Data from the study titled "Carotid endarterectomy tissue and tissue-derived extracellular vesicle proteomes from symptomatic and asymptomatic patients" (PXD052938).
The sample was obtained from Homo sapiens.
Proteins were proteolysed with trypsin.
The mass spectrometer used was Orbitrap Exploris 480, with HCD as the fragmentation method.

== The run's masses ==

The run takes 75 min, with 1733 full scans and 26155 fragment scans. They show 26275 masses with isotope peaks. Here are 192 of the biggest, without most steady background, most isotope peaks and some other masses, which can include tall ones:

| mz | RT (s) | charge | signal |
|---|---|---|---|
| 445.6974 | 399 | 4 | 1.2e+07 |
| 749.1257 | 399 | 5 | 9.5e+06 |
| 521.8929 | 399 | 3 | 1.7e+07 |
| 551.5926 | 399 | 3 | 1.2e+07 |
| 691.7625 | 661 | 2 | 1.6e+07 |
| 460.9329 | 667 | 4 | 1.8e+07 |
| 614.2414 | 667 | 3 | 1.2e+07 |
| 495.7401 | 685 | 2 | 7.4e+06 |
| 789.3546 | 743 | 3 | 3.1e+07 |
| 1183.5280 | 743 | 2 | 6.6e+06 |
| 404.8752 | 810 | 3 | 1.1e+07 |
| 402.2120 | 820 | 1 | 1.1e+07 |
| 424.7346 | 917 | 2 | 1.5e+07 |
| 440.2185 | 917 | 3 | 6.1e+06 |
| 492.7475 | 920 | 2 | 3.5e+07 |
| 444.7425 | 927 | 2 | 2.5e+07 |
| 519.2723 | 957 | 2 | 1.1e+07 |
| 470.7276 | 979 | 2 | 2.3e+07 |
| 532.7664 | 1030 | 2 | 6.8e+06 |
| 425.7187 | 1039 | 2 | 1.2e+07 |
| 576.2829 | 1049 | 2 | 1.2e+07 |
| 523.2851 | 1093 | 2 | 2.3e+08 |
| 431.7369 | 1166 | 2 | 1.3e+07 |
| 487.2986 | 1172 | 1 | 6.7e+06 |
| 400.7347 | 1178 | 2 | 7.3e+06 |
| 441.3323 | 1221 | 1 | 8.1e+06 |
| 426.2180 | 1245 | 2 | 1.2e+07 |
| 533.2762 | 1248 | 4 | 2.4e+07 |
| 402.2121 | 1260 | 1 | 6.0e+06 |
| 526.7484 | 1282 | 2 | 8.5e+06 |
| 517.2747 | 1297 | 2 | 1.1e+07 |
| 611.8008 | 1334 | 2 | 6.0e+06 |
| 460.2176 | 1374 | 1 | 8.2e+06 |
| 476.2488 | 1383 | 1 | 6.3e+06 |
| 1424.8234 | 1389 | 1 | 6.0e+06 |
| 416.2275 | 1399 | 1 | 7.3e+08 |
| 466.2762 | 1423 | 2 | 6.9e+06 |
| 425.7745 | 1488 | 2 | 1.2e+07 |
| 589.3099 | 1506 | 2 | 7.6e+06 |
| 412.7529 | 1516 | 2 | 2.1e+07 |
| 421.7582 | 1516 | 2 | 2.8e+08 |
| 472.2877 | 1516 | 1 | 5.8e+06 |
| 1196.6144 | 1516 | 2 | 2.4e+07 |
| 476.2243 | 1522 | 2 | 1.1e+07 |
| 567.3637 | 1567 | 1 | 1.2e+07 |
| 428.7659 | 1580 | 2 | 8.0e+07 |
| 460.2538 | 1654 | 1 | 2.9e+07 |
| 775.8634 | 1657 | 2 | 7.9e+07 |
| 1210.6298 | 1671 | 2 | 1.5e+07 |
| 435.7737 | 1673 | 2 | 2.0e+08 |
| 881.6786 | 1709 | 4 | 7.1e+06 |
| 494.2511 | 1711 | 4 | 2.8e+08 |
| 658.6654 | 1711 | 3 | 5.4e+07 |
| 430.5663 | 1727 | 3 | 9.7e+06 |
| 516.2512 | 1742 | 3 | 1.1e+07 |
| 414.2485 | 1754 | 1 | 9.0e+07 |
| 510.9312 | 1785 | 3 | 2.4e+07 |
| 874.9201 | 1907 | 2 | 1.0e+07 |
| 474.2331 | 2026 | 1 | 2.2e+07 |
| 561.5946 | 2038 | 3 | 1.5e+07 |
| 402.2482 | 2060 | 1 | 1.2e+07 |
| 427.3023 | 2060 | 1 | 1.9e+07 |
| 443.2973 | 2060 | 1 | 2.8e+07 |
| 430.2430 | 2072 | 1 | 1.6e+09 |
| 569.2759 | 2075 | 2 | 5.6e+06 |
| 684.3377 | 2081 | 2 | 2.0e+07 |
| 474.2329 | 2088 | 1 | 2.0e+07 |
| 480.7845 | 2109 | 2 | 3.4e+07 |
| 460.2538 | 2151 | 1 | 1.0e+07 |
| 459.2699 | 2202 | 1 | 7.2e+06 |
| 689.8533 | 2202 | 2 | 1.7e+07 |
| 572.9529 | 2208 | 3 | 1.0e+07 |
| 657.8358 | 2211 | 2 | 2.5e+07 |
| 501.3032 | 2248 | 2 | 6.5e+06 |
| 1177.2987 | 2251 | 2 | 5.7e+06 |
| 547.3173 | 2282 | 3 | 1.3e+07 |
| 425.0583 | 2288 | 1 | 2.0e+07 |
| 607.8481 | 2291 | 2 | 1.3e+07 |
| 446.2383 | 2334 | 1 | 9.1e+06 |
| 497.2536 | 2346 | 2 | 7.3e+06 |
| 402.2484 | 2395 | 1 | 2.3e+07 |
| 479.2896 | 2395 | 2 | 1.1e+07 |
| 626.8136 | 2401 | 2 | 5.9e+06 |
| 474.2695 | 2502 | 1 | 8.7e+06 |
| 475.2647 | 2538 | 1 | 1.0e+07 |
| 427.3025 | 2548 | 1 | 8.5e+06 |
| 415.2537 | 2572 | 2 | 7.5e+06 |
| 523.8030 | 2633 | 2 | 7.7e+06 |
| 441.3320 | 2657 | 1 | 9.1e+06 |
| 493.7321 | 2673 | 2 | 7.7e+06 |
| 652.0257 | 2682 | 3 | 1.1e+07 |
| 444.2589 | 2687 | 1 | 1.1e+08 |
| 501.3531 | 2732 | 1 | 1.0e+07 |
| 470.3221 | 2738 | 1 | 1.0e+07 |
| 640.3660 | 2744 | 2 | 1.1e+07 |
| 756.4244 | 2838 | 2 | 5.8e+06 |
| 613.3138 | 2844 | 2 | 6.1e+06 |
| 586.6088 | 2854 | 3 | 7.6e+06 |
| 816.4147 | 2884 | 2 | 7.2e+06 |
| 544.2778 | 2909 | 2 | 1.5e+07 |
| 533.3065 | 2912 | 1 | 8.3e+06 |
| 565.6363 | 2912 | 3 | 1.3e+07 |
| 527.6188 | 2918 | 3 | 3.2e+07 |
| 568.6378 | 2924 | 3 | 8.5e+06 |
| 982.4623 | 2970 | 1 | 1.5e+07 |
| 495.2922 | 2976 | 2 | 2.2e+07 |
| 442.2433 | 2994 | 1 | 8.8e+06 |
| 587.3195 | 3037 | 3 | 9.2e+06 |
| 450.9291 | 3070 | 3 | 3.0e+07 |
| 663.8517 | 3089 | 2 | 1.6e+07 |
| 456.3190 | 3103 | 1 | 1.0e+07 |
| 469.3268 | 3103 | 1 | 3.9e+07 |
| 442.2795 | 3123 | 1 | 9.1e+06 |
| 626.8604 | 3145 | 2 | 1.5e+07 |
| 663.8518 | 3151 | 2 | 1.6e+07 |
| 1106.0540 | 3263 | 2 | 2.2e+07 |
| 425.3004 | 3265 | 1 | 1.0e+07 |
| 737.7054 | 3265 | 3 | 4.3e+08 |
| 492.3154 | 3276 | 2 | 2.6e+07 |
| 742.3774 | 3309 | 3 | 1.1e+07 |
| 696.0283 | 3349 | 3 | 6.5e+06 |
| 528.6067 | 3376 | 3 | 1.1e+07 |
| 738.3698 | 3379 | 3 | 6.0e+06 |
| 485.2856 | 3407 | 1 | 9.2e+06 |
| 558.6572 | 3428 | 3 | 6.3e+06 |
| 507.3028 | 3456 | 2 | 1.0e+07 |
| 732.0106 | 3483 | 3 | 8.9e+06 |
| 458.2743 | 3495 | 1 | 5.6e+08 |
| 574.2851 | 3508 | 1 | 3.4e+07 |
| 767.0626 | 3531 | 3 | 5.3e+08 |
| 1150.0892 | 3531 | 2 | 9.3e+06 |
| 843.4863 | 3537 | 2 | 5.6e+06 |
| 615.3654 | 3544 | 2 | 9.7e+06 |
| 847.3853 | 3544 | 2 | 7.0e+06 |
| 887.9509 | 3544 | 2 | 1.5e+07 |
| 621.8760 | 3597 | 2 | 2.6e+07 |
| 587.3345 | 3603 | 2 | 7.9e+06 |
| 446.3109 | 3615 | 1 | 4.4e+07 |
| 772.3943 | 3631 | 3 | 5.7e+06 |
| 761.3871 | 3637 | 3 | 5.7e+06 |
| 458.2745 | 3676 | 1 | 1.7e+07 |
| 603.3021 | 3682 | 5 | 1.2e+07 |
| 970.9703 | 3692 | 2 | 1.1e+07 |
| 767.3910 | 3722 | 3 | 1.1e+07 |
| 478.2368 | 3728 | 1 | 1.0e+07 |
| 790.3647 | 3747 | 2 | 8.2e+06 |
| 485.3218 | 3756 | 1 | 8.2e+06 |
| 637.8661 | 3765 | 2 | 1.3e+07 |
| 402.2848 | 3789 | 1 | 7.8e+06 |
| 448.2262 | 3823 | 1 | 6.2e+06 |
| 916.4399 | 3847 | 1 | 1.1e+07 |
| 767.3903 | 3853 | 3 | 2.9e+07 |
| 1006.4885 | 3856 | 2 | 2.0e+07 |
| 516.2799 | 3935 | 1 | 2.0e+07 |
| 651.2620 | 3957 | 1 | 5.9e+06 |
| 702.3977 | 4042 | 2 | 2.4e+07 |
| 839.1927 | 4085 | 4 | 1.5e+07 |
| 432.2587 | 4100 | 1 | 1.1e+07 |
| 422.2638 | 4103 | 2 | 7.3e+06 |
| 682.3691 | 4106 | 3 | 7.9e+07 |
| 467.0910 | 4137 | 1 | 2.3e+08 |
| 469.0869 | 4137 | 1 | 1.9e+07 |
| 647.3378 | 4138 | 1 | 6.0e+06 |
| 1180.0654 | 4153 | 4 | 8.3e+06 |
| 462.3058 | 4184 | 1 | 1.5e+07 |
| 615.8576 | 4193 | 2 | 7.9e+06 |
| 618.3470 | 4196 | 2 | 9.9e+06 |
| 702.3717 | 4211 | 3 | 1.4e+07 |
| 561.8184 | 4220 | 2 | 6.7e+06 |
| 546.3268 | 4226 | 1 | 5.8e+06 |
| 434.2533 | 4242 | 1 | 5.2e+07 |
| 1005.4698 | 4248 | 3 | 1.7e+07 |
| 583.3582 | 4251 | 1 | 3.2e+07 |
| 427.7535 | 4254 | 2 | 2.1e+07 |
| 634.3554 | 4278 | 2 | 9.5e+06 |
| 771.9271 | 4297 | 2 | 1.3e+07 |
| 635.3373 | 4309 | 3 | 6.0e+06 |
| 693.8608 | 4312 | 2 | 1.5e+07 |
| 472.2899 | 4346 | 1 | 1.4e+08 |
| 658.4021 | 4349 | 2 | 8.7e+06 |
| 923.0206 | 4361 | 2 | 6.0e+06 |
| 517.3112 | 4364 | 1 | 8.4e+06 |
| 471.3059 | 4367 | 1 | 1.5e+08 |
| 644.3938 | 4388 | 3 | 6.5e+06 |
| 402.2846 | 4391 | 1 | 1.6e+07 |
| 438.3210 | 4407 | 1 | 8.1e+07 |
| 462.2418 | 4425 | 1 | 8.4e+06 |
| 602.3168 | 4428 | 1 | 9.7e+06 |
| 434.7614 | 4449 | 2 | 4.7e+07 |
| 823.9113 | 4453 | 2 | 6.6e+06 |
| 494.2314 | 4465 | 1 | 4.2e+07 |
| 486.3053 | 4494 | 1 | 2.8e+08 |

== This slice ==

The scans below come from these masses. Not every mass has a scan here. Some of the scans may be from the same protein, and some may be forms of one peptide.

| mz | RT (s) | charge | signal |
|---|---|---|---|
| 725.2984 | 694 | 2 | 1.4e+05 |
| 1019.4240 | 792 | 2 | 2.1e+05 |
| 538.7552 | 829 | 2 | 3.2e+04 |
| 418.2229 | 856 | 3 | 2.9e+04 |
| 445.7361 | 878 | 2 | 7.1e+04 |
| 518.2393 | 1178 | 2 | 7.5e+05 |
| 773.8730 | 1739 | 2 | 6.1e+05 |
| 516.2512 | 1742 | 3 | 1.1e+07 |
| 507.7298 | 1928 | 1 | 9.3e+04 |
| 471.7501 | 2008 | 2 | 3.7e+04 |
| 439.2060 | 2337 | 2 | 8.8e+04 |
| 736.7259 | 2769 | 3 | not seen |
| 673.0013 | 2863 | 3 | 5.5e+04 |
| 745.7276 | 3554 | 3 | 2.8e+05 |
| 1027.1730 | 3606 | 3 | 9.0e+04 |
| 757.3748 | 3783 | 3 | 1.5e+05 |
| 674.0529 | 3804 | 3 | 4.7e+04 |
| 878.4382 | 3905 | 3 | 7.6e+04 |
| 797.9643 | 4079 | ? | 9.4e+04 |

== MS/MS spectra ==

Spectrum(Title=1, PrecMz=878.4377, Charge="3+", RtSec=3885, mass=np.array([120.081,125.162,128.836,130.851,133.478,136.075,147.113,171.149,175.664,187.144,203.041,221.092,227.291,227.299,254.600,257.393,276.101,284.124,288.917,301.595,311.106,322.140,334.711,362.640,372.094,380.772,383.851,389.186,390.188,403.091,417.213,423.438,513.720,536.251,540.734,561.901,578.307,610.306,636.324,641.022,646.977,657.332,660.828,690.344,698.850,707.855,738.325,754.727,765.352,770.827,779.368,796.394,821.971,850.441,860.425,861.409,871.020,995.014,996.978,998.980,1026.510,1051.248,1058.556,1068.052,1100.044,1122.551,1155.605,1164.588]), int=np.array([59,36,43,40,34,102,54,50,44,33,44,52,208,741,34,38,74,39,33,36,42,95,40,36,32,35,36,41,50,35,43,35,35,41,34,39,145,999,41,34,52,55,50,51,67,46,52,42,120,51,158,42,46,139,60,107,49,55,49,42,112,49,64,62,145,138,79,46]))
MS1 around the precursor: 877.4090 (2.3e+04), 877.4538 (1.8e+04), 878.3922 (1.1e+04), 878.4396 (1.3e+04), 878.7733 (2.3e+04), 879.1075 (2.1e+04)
Fragment annotation:
147.113 → y1 +K
1122.551 → y10
610.306 → y11++ +P
660.828 → y12++ +T
1026.510 → y18++
1100.044 → y19++ +F
221.092 → b2 +YG
322.140 → b3 +T
657.332 → b11++
707.855 → b12++ +T
1068.052 → y19-CH4SO++
417.213 → b4-H2O
698.850 → b12-H2O++
796.394 → b14-NH3++
389.186 → int MGTV
120.081 → immonium F
136.075 → immonium Y
Sequence: YGTLFTM[+15.9949]DRVLTPPMGTVM[+31.9898]DVLK, unlikely or YGTLFTM[+15.9949]DRVLTPPM[+31.9898]GTVMDVLK, unlikely
The site of the modification is ambiguous.

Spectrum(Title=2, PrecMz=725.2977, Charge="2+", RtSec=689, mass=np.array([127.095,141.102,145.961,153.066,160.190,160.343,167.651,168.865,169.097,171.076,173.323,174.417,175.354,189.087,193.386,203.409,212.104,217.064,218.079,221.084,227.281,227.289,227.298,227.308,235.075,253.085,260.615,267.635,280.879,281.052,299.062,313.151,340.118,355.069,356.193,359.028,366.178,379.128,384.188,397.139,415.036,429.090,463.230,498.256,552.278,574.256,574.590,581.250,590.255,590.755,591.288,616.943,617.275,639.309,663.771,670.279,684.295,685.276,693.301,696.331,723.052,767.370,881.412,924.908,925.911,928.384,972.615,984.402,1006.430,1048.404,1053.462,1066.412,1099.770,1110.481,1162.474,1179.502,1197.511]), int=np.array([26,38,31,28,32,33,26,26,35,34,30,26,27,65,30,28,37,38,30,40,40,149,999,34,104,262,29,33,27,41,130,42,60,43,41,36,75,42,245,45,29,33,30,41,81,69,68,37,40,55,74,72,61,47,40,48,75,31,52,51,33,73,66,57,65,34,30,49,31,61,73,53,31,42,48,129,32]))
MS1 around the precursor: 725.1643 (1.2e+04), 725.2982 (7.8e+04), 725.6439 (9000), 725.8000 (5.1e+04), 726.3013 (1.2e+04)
Fragment annotation:
253.085 → y2 +M[+15.9949]S
340.118 → y3 +S
397.139 → y4 +G
1066.412 → y12
169.097 → b2 +AP
384.188 → b4 +NT
552.278 → b6 +PA
639.309 → b7 +S
696.331 → b8 +G
767.370 → b9 +A
881.412 → b10 +N
1053.462 → b12 +GD
1110.481 → b13 +G
1197.511 → b14 +S
189.087 → y2-CH4SO
235.075 → y2-H2O
379.128 → y4-H2O
1048.404 → y12-H2O
366.178 → b4-H2O
463.230 → b5-H2O
1179.502 → b14-H2O
141.102 → a2
356.193 → a4
693.301 → parent-CH4SO++
313.151 → int PNT
Sequence: APNTPASGANGDGSM[+15.9949]S, confident

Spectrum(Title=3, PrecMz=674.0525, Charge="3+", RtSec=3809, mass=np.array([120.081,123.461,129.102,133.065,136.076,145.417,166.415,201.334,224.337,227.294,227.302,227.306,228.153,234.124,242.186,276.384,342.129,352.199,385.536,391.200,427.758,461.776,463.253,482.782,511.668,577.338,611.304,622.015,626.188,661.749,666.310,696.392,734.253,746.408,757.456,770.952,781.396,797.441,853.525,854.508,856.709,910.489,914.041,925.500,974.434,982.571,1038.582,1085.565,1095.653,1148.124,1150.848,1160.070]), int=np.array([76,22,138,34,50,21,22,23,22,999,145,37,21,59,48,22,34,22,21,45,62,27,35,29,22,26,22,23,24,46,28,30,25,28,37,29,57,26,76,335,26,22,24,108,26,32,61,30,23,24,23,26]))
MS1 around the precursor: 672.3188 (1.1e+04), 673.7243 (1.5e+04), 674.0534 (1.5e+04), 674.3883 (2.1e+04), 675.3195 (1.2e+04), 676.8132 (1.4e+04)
Fragment annotation:
757.456 → y6
854.508 → y7 +P
427.758 → y7++
982.571 → y8 +Q
1095.653 → y9 +I
242.186 → b2 +LK
696.392 → b6
797.441 → b7 +T
925.500 → b8 +Q
463.253 → b8++
1038.582 → b9 +I
342.129 → int PED
Sequence: LKPEDITQIQPQ[+0.9840]QLVLR, possible or LKPEDITQIQPQQ[+0.9840]LVLR, possible
The site of the modification is ambiguous.

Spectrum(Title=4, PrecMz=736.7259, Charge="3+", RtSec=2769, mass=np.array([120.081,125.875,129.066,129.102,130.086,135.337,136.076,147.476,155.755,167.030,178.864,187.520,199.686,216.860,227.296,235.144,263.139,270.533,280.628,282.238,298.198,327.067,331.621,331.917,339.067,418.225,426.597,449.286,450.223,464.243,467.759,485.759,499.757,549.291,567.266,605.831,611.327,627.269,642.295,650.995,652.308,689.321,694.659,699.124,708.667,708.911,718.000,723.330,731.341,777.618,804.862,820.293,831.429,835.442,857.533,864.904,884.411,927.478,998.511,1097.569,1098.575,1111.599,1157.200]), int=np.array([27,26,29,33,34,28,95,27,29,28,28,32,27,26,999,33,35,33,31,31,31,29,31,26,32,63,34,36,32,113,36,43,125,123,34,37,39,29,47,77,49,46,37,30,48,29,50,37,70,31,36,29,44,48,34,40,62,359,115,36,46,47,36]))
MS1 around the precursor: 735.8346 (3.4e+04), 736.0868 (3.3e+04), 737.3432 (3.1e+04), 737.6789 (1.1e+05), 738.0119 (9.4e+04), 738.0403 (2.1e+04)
Fragment annotation: no ion series assigned
Sequence: unidentified

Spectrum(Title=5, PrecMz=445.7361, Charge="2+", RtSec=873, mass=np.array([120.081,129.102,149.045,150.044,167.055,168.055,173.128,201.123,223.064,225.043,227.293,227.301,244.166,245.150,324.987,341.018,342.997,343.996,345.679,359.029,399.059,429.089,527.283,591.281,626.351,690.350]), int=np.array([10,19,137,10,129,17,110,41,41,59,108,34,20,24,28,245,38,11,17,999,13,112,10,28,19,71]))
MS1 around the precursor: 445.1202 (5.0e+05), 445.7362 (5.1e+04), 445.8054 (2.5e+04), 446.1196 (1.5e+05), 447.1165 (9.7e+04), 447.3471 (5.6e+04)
Fragment annotation:
244.166 → y2 +PK
591.281 → y5 +M[+15.9949]EA
690.350 → y6 +V
345.679 → y6++
201.123 → b2 +SL
129.102 → y1-H2O
527.283 → y5-CH4SO
626.351 → y6-CH4SO
173.128 → a2
Sequence: SLVM[+15.9949]EAPK, probable

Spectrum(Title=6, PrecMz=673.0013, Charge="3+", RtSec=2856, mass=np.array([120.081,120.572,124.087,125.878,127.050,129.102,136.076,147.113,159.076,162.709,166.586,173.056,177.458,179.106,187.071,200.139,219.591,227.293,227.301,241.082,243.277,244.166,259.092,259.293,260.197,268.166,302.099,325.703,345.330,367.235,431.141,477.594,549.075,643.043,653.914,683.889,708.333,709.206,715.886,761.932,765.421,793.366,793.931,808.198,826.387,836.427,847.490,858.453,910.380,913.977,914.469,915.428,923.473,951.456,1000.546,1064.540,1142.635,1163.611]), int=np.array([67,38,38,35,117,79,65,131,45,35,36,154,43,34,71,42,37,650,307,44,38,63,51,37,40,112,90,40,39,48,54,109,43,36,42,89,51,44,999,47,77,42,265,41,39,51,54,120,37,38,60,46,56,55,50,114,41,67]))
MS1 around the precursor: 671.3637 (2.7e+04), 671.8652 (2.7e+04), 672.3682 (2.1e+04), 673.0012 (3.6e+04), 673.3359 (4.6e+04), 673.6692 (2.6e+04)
Fragment annotation:
147.113 → y1 +K
836.427 → y7
951.456 → y8 +D
1064.540 → y9 +I
1163.611 → y10 +V
715.886 → y13++ +PAV
765.421 → y14++ +V
793.931 → y15++ +G
858.453 → y16++ +E
173.056 → b2 +GD
302.099 → b3 +E
431.141 → b4 +E
129.102 → y1-H2O
1000.546 → y9-CH4SO
683.889 → y13-CH4SO++
761.932 → y15-CH4SO++
913.977 → y17-H2O++
914.469 → y17-NH3++
159.076 → int EG-CO
187.071 → int EG
241.082 → int EE-H2O
259.092 → int EE
268.166 → int VPA
367.235 → int VPAV
Sequence: GDEEGVPAVVIDM[+15.9949]SGLREK, confident

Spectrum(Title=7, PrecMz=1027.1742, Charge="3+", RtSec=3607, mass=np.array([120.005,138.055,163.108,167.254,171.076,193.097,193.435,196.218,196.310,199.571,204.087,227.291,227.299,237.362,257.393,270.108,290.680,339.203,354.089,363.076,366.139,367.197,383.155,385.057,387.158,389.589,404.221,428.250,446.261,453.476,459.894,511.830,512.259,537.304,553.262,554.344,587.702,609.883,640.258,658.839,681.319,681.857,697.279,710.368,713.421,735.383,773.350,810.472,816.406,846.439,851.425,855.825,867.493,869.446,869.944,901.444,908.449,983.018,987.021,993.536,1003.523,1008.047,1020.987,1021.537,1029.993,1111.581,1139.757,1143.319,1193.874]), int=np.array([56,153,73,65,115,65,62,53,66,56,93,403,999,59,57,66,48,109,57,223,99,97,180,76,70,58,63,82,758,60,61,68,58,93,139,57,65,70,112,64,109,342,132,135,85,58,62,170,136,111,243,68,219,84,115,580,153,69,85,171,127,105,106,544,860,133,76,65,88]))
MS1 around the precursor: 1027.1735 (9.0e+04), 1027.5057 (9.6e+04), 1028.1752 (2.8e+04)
Fragment annotation:
713.421 → y7
810.472 → y8 +P
867.493 → y9 +G
1111.581 → y11 +PM[+15.9949]
681.857 → y14++ +PPG
710.368 → y15++ +G
816.406 → y17++ +PD
901.444 → y19++ +P[+15.9949]G
1029.993 → y22++ +P[+15.9949]GS
537.304 → b6
851.425 → b9 +GEQ
908.449 → b10 +G
1021.537 → b11 +L
869.446 → y19-CH4SO++
1020.987 → y22-H2O++
1003.523 → b11-H2O
993.536 → a11
270.108 → int GPD
367.197 → int P[+15.9949]GPV
383.155 → int P[+15.9949]GPD
553.262 → int P[+15.9949]GPVGE
869.944 → y19-CH4SO++ isotope
Sequence: GIP[+15.9949]GPVGEQGLP[+15.9949]GSP[+15.9949]GPDGPPGPM[+15.9949]GPP[+15.9949]GLP[+15.9949]GLK, unlikely or GIP[+15.9949]GPVGEQGLP[+15.9949]GSP[+15.9949]GPDGPPGP[+15.9949]MGPP[+15.9949]GLP[+15.9949]GLK, unlikely
The site of the modification is ambiguous.

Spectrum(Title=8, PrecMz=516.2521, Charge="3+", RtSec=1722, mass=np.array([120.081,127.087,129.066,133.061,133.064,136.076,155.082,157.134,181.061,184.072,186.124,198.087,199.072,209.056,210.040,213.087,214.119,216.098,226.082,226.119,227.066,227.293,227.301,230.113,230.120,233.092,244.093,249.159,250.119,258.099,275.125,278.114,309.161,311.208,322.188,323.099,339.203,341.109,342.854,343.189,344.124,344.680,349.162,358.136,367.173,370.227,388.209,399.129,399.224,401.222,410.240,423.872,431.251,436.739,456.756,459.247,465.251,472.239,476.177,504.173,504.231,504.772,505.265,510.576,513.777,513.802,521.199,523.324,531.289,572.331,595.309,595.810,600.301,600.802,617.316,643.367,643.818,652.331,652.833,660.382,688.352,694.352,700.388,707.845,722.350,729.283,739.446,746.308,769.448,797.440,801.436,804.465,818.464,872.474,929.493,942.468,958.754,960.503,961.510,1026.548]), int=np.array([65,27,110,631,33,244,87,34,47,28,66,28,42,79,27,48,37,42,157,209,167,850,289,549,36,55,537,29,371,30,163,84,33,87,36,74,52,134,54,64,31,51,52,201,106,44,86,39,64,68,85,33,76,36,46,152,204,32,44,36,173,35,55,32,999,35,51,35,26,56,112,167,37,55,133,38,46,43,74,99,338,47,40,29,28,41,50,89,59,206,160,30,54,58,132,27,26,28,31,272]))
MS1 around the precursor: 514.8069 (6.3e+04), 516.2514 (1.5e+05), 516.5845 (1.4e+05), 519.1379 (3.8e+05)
Fragment annotation:
133.061 → y1 +N
230.113 → y2 +P
367.173 → y3 +H
504.231 → y4 +H
617.316 → y5 +I
309.161 → y5++
688.352 → y6 +A
344.680 → y6++
801.436 → y7 +I
401.222 → y7++
872.474 → y8 +A
436.739 → y8++
929.493 → y9 +G
465.251 → y9++
1026.548 → y10 +P
513.777 → y10++
595.309 → y11++ +Y
652.331 → y12++ +N
244.093 → b2 +DQ
358.136 → b3 +N
521.199 → b4 +Y
746.308 → b7 +PGA
707.845 → b13++
213.087 → y2-NH3
349.162 → y3-H2O
505.265 → y10-NH3++
643.818 → y12-NH3++
226.082 → b2-H2O
227.066 → b2-NH3
341.109 → b3-NH3
504.173 → b4-NH3
729.283 → b7-NH3
216.098 → a2
510.576 → parent-NH3+++
127.087 → int PG-CO
129.066 → int GA
155.082 → int PG
226.119 → int PGA
250.119 → int NY-CO
275.125 → int HH
278.114 → int NY
322.188 → int AIH
339.203 → int PGAI
388.209 → int IHH
410.240 → int PGAIA
459.247 → int AIHH
523.324 → int PGAIAI
136.076 → immonium Y
Sequence: DQNYPGAIAIHHPN, confident

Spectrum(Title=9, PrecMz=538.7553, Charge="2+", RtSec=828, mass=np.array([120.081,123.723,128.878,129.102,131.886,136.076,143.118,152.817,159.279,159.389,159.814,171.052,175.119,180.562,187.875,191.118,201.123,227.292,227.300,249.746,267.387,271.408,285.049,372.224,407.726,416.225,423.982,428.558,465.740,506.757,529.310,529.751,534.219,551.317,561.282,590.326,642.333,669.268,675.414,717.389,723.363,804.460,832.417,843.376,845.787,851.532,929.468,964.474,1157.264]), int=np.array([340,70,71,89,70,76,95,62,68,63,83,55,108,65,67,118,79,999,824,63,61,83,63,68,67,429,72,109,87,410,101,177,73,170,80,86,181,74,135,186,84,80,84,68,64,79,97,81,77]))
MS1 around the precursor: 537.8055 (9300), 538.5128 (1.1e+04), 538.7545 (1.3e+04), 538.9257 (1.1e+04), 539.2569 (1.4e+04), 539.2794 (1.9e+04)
Fragment annotation:
175.119 → y1 +R
416.225 → y4 +PGS
529.310 → y5 +L
717.389 → y7 +ST
832.417 → y8 +D
929.468 → y9 +P
506.757 → parent-CH4SO++
529.751 → parent-H2O++
Sequence: M[+15.9949]PDSTLPGSR, confident

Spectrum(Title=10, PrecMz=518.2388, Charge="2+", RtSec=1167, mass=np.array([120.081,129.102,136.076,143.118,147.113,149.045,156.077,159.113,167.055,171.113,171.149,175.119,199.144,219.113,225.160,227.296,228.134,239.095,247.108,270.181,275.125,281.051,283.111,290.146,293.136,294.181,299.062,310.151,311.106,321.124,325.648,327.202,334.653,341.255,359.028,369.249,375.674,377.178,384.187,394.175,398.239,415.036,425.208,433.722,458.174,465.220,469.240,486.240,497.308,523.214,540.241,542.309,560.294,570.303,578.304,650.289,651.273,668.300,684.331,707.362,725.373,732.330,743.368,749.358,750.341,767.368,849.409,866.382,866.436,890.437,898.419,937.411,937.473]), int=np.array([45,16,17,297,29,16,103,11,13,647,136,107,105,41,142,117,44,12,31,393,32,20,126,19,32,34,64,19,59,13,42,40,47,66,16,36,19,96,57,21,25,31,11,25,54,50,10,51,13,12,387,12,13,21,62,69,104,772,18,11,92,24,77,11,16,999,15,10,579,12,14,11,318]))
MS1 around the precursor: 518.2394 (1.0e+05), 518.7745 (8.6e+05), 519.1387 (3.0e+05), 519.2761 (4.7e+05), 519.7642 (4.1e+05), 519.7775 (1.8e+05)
Fragment annotation:
156.077 → y1 +H
293.136 → y2 +H
465.220 → y4 +TA
578.304 → y5 +L
725.373 → y6 +F
311.106 → b2 +M[+15.9949]Y
458.174 → b3 +F
275.125 → y2-H2O
560.294 → y5-H2O
707.362 → y6-H2O
247.108 → b2-CH4SO
394.175 → b3-CH4SO
283.111 → a2
486.240 → parent-CH4SO++
120.081 → immonium F
136.076 → immonium Y
Sequence: M[+15.9949]YFLTAHH, likely

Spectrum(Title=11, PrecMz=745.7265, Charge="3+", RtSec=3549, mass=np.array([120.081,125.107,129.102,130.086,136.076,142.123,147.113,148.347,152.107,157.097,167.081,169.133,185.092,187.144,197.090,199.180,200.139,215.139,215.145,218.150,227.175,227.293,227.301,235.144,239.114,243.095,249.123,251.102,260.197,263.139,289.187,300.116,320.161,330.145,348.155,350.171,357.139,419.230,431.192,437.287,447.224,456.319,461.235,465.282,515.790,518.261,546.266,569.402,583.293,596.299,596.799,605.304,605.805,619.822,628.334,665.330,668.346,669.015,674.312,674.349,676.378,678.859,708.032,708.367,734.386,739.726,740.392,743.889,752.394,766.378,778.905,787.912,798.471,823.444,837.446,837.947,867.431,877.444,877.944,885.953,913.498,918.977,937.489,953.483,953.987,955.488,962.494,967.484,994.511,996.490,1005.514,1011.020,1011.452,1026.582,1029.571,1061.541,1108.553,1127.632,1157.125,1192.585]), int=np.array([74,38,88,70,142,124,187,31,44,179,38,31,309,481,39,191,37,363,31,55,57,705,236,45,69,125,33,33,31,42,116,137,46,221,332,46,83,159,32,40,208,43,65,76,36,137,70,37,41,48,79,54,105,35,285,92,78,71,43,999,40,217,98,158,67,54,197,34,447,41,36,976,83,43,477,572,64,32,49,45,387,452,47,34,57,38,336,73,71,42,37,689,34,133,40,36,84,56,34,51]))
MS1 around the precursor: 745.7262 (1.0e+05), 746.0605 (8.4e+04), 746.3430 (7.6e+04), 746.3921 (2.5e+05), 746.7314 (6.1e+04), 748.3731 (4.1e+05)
Fragment annotation:
147.113 → y1 +K
218.150 → y2 +A
289.187 → y3 +A
461.235 → y5 +GD
1029.571 → y10
628.334 → y12++ +PE
678.859 → y13++ +T
752.394 → y14++ +F
787.912 → y15++ +A
837.446 → y16++ +V
918.977 → y17++ +Y
962.494 → y18++ +S
1011.020 → y19++ +P
674.349 → y19+++
1061.541 → y20++ +T
708.032 → y20+++
215.139 → b2 +IT
129.102 → y1-H2O
130.086 → y1-NH3
200.139 → y2-H2O
619.822 → y12-NH3++
778.905 → y15-H2O++
953.483 → y18-H2O++
953.987 → y18-NH3++
766.378 → b14-NH3++
187.144 → a2
739.726 → parent-H2O+++
157.097 → int PS-CO
167.081 → int PS-H2O
185.092 → int PS
199.180 → int LI-CO
227.175 → int LI
235.144 → int YV-CO
249.123 → int FT
251.102 → int SY
263.139 → int YV
320.161 → int AFT
330.145 → int PSY-H2O
348.155 → int PSY
350.171 → int SYV
419.230 → int VAFT
447.224 → int PSYV
518.261 → int PSYVA
665.330 → int PSYVAF
120.081 → immonium F
136.076 → immonium Y
708.367 → y20+++ isotope
837.947 → y16++ isotope
Sequence: ITPSYVAFTPEGERLIGDAAK, confident

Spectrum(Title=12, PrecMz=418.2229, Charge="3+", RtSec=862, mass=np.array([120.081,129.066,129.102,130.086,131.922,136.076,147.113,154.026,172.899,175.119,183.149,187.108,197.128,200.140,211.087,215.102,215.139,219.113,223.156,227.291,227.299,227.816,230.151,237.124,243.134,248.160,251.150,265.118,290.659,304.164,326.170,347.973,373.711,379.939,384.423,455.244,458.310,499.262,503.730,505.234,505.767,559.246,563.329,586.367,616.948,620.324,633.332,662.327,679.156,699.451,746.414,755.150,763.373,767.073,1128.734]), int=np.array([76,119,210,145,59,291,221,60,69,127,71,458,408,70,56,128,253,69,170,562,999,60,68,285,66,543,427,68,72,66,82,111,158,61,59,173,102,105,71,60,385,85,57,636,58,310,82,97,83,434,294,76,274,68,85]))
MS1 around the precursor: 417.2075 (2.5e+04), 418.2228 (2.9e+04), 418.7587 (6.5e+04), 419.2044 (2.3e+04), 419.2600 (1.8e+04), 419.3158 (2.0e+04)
Fragment annotation:
147.113 → y1 +K
248.160 → y2 +T
633.332 → y5 +NRD
746.414 → y6 +I
373.711 → y6++
455.244 → y7++ +Y
505.767 → y8++ +T
243.134 → b2 +EI
620.324 → b5 +TYI
129.102 → y1-H2O
130.086 → y1-NH3
230.151 → y2-H2O
326.170 → b3-H2O
215.139 → a2
499.262 → int INRD
136.076 → immonium Y
Sequence: EITYINRDTK, confident
Likely interfering peptide: HLQLAVR, 2+, precursor 418.76. Ions: y1 175.119, b2 251.150, y4 458.310, b5 563.329, y5 586.367, y6 699.451

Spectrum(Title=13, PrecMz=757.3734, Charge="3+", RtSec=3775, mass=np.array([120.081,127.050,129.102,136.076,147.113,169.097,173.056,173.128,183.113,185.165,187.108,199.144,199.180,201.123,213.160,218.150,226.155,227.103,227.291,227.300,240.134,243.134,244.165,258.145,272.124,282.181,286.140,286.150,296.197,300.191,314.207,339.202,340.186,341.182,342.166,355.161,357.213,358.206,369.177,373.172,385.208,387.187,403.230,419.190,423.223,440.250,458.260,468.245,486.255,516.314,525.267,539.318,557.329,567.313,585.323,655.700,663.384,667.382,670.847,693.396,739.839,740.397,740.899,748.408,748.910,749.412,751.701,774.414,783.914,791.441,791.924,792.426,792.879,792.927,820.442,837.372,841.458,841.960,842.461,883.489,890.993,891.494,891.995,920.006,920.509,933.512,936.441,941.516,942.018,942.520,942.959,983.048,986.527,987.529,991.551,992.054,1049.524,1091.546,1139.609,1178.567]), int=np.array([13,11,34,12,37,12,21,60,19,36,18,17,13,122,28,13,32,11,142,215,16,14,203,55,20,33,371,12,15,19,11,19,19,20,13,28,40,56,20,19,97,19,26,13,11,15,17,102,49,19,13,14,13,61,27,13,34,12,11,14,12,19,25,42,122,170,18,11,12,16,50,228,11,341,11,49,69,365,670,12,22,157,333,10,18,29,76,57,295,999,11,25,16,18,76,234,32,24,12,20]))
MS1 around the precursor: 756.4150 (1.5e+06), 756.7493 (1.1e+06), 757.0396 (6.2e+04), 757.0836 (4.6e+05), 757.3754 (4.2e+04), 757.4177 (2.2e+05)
Fragment annotation: no ion series assigned
Sequence: no confident match

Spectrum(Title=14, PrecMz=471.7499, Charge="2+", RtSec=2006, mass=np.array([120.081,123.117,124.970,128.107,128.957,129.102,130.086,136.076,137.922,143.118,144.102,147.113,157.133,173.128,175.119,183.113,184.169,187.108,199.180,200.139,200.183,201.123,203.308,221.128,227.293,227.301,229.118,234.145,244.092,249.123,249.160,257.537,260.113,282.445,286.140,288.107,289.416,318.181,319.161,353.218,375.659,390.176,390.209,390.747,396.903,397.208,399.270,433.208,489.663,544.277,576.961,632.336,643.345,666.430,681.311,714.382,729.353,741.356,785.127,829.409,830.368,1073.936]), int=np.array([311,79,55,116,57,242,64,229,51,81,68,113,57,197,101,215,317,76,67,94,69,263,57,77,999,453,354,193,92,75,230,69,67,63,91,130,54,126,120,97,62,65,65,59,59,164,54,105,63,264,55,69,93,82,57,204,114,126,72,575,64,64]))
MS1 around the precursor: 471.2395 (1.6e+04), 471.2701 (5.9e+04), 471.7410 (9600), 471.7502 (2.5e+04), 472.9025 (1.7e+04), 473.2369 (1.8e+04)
Fragment annotation:
147.113 → y1 +K
234.145 → y2 +S
397.208 → y3 +Y
544.277 → y4 +F
643.345 → y5 +V
714.382 → y6 +A
829.409 → y7 +D
229.118 → b2 +ID
129.102 → y1-H2O
130.086 → y1-NH3
201.123 → a2
286.140 → int DAV
318.181 → int AVF
433.208 → int DAVF
120.081 → immonium F
136.076 → immonium Y
Sequence: IDAVFYSK, confident

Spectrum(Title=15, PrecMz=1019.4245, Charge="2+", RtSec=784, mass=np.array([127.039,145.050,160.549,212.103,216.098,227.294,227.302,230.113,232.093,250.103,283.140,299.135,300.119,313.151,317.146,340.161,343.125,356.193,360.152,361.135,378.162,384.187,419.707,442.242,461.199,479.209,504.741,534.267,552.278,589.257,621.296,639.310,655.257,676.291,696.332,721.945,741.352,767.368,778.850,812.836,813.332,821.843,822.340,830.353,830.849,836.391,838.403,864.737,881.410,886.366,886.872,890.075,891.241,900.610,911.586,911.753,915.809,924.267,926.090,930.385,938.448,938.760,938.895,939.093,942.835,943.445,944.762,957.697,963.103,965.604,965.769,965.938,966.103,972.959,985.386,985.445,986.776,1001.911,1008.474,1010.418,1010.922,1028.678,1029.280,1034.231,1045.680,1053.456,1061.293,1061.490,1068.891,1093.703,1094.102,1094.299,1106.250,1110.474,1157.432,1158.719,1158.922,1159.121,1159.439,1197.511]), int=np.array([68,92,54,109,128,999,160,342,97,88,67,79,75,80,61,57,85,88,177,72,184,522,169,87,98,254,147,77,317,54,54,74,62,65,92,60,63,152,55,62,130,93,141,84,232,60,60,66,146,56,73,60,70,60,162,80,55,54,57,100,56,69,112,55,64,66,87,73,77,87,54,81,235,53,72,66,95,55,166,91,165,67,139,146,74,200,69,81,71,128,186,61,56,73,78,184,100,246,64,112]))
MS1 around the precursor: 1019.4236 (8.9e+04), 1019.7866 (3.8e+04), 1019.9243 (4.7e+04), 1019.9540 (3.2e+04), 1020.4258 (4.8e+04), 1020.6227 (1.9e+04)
Against scan 2, this peptide measures about 588.25 Da heavier. Shared peaks include scan 2's b6, b7, b8, b9, b10, b12, b13 and b14. Moved by the same mass: scan 2's y4 to 985.386 (y10 here).
Fragment annotation:
250.103 → y3 +SGS
378.162 → y4 +Q
479.209 → y5 +T
985.386 → y10
1157.432 → y12 +GD
283.140 → b3 +APN
384.187 → b4 +T
552.278 → b6 +PA
639.310 → b7 +S
696.332 → b8 +G
767.368 → b9 +A
881.410 → b10 +N
1053.456 → b12 +GD
1110.474 → b13 +G
1197.511 → b14 +S
232.093 → y3-H2O
360.152 → y4-H2O
361.135 → y4-NH3
461.199 → y5-H2O
589.257 → y6-H2O
676.291 → y7-H2O
534.267 → b6-H2O
621.296 → b7-H2O
356.193 → a4
1010.418 → parent-H2O++
216.098 → int ASG
299.135 → int SQT-H2O
313.151 → int PNT
317.146 → int SQT
1010.922 → parent-H2O++ isotope
Sequence: APNTPASGANGDGSM[+15.9949]SQTQSGS, confident

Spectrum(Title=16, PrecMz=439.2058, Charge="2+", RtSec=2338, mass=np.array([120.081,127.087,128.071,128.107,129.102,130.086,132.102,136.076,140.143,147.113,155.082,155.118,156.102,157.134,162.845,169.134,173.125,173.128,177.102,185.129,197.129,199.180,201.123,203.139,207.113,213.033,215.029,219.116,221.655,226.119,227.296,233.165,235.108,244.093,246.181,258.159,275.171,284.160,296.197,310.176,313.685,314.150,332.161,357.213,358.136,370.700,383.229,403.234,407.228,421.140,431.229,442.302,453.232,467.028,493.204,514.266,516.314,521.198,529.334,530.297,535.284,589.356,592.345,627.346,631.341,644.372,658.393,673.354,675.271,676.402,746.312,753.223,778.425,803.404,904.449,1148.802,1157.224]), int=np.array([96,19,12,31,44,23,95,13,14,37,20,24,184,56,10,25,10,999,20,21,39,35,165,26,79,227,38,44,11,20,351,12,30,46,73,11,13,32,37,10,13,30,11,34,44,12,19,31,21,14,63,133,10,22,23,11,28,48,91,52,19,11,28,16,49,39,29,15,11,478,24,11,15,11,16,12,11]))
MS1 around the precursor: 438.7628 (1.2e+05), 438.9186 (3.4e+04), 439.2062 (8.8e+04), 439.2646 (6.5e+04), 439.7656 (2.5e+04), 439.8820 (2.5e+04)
Fragment annotation:
132.102 → y1 +I
203.139 → y2 +A
357.213 → y4 +PG
244.093 → b2 +DQ
358.136 → b3 +N
521.198 → b4 +Y
675.271 → b6 +PG
746.312 → b7 +A
185.129 → y2-H2O
493.204 → a4
136.076 → immonium Y
Sequence: DQNYPGAI, possible

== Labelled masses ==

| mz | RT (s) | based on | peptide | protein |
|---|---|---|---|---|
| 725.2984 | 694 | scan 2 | APNTPASGANGDGSM[+15.9949]S | Protease 1 (P15636) of Achromobacter lyticus, a contaminant |
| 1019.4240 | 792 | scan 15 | APNTPASGANGDGSM[+15.9949]SQTQSGS | Protease 1 (P15636) of Achromobacter lyticus, a contaminant |
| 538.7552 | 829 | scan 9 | M[+15.9949]PDSTLPGSR | PTGFRN |
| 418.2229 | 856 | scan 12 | EITYINRDTK | SFRP2 |
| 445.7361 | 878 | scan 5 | SLVM[+15.9949]EAPK | SGCD |
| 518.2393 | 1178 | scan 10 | M[+15.9949]YFLTAHH (uncertain) | Protease 1 (P15636) of Achromobacter lyticus, a contaminant, if the peptide is right |
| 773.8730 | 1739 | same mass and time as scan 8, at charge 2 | DQNYPGAIAIHHPN | Protease 1 (P15636) of Achromobacter lyticus, a contaminant |
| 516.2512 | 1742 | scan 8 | DQNYPGAIAIHHPN | Protease 1 (P15636) of Achromobacter lyticus, a contaminant |
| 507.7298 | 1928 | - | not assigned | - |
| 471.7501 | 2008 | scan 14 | IDAVFYSK | MMP12 |
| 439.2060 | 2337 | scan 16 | DQNYPGAI (only a guess) | Protease 1 (P15636) of Achromobacter lyticus, a contaminant, if the peptide is right |
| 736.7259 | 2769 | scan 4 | not assigned | - |
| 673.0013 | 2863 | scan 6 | GDEEGVPAVVIDM[+15.9949]SGLREK | LCP1 |
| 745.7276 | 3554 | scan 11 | ITPSYVAFTPEGERLIGDAAK | HSPA5 |
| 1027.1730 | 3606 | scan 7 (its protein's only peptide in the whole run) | GIP[+15.9949]GPVGEQGLP[+15.9949]GSP[+15.9949]GPDGPPGPM[+15.9949]GPP[+15.9949]GLP[+15.9949]GLK (only a guess) | COL5A1, if the peptide is right (rests on one peptide) |
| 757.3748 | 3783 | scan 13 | not assigned | - |
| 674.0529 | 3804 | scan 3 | LKPEDITQIQPQ[+0.9840]QLVLR (site uncertain) | ITGB1 |
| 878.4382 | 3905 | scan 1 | YGTLFTM[+15.9949]DRVLTPPMGTVM[+31.9898]DVLK (only a guess) | TGFBI, if the peptide is right |
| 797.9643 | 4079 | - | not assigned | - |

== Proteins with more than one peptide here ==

- Scans 2, 8 and 15: 3 peptides of Protease 1 (P15636, Achromobacter lyticus), a common contaminant. These scans cover residues 287-308 and 343-356 of its 653 residues. Scans 10 and 16 may belong here too.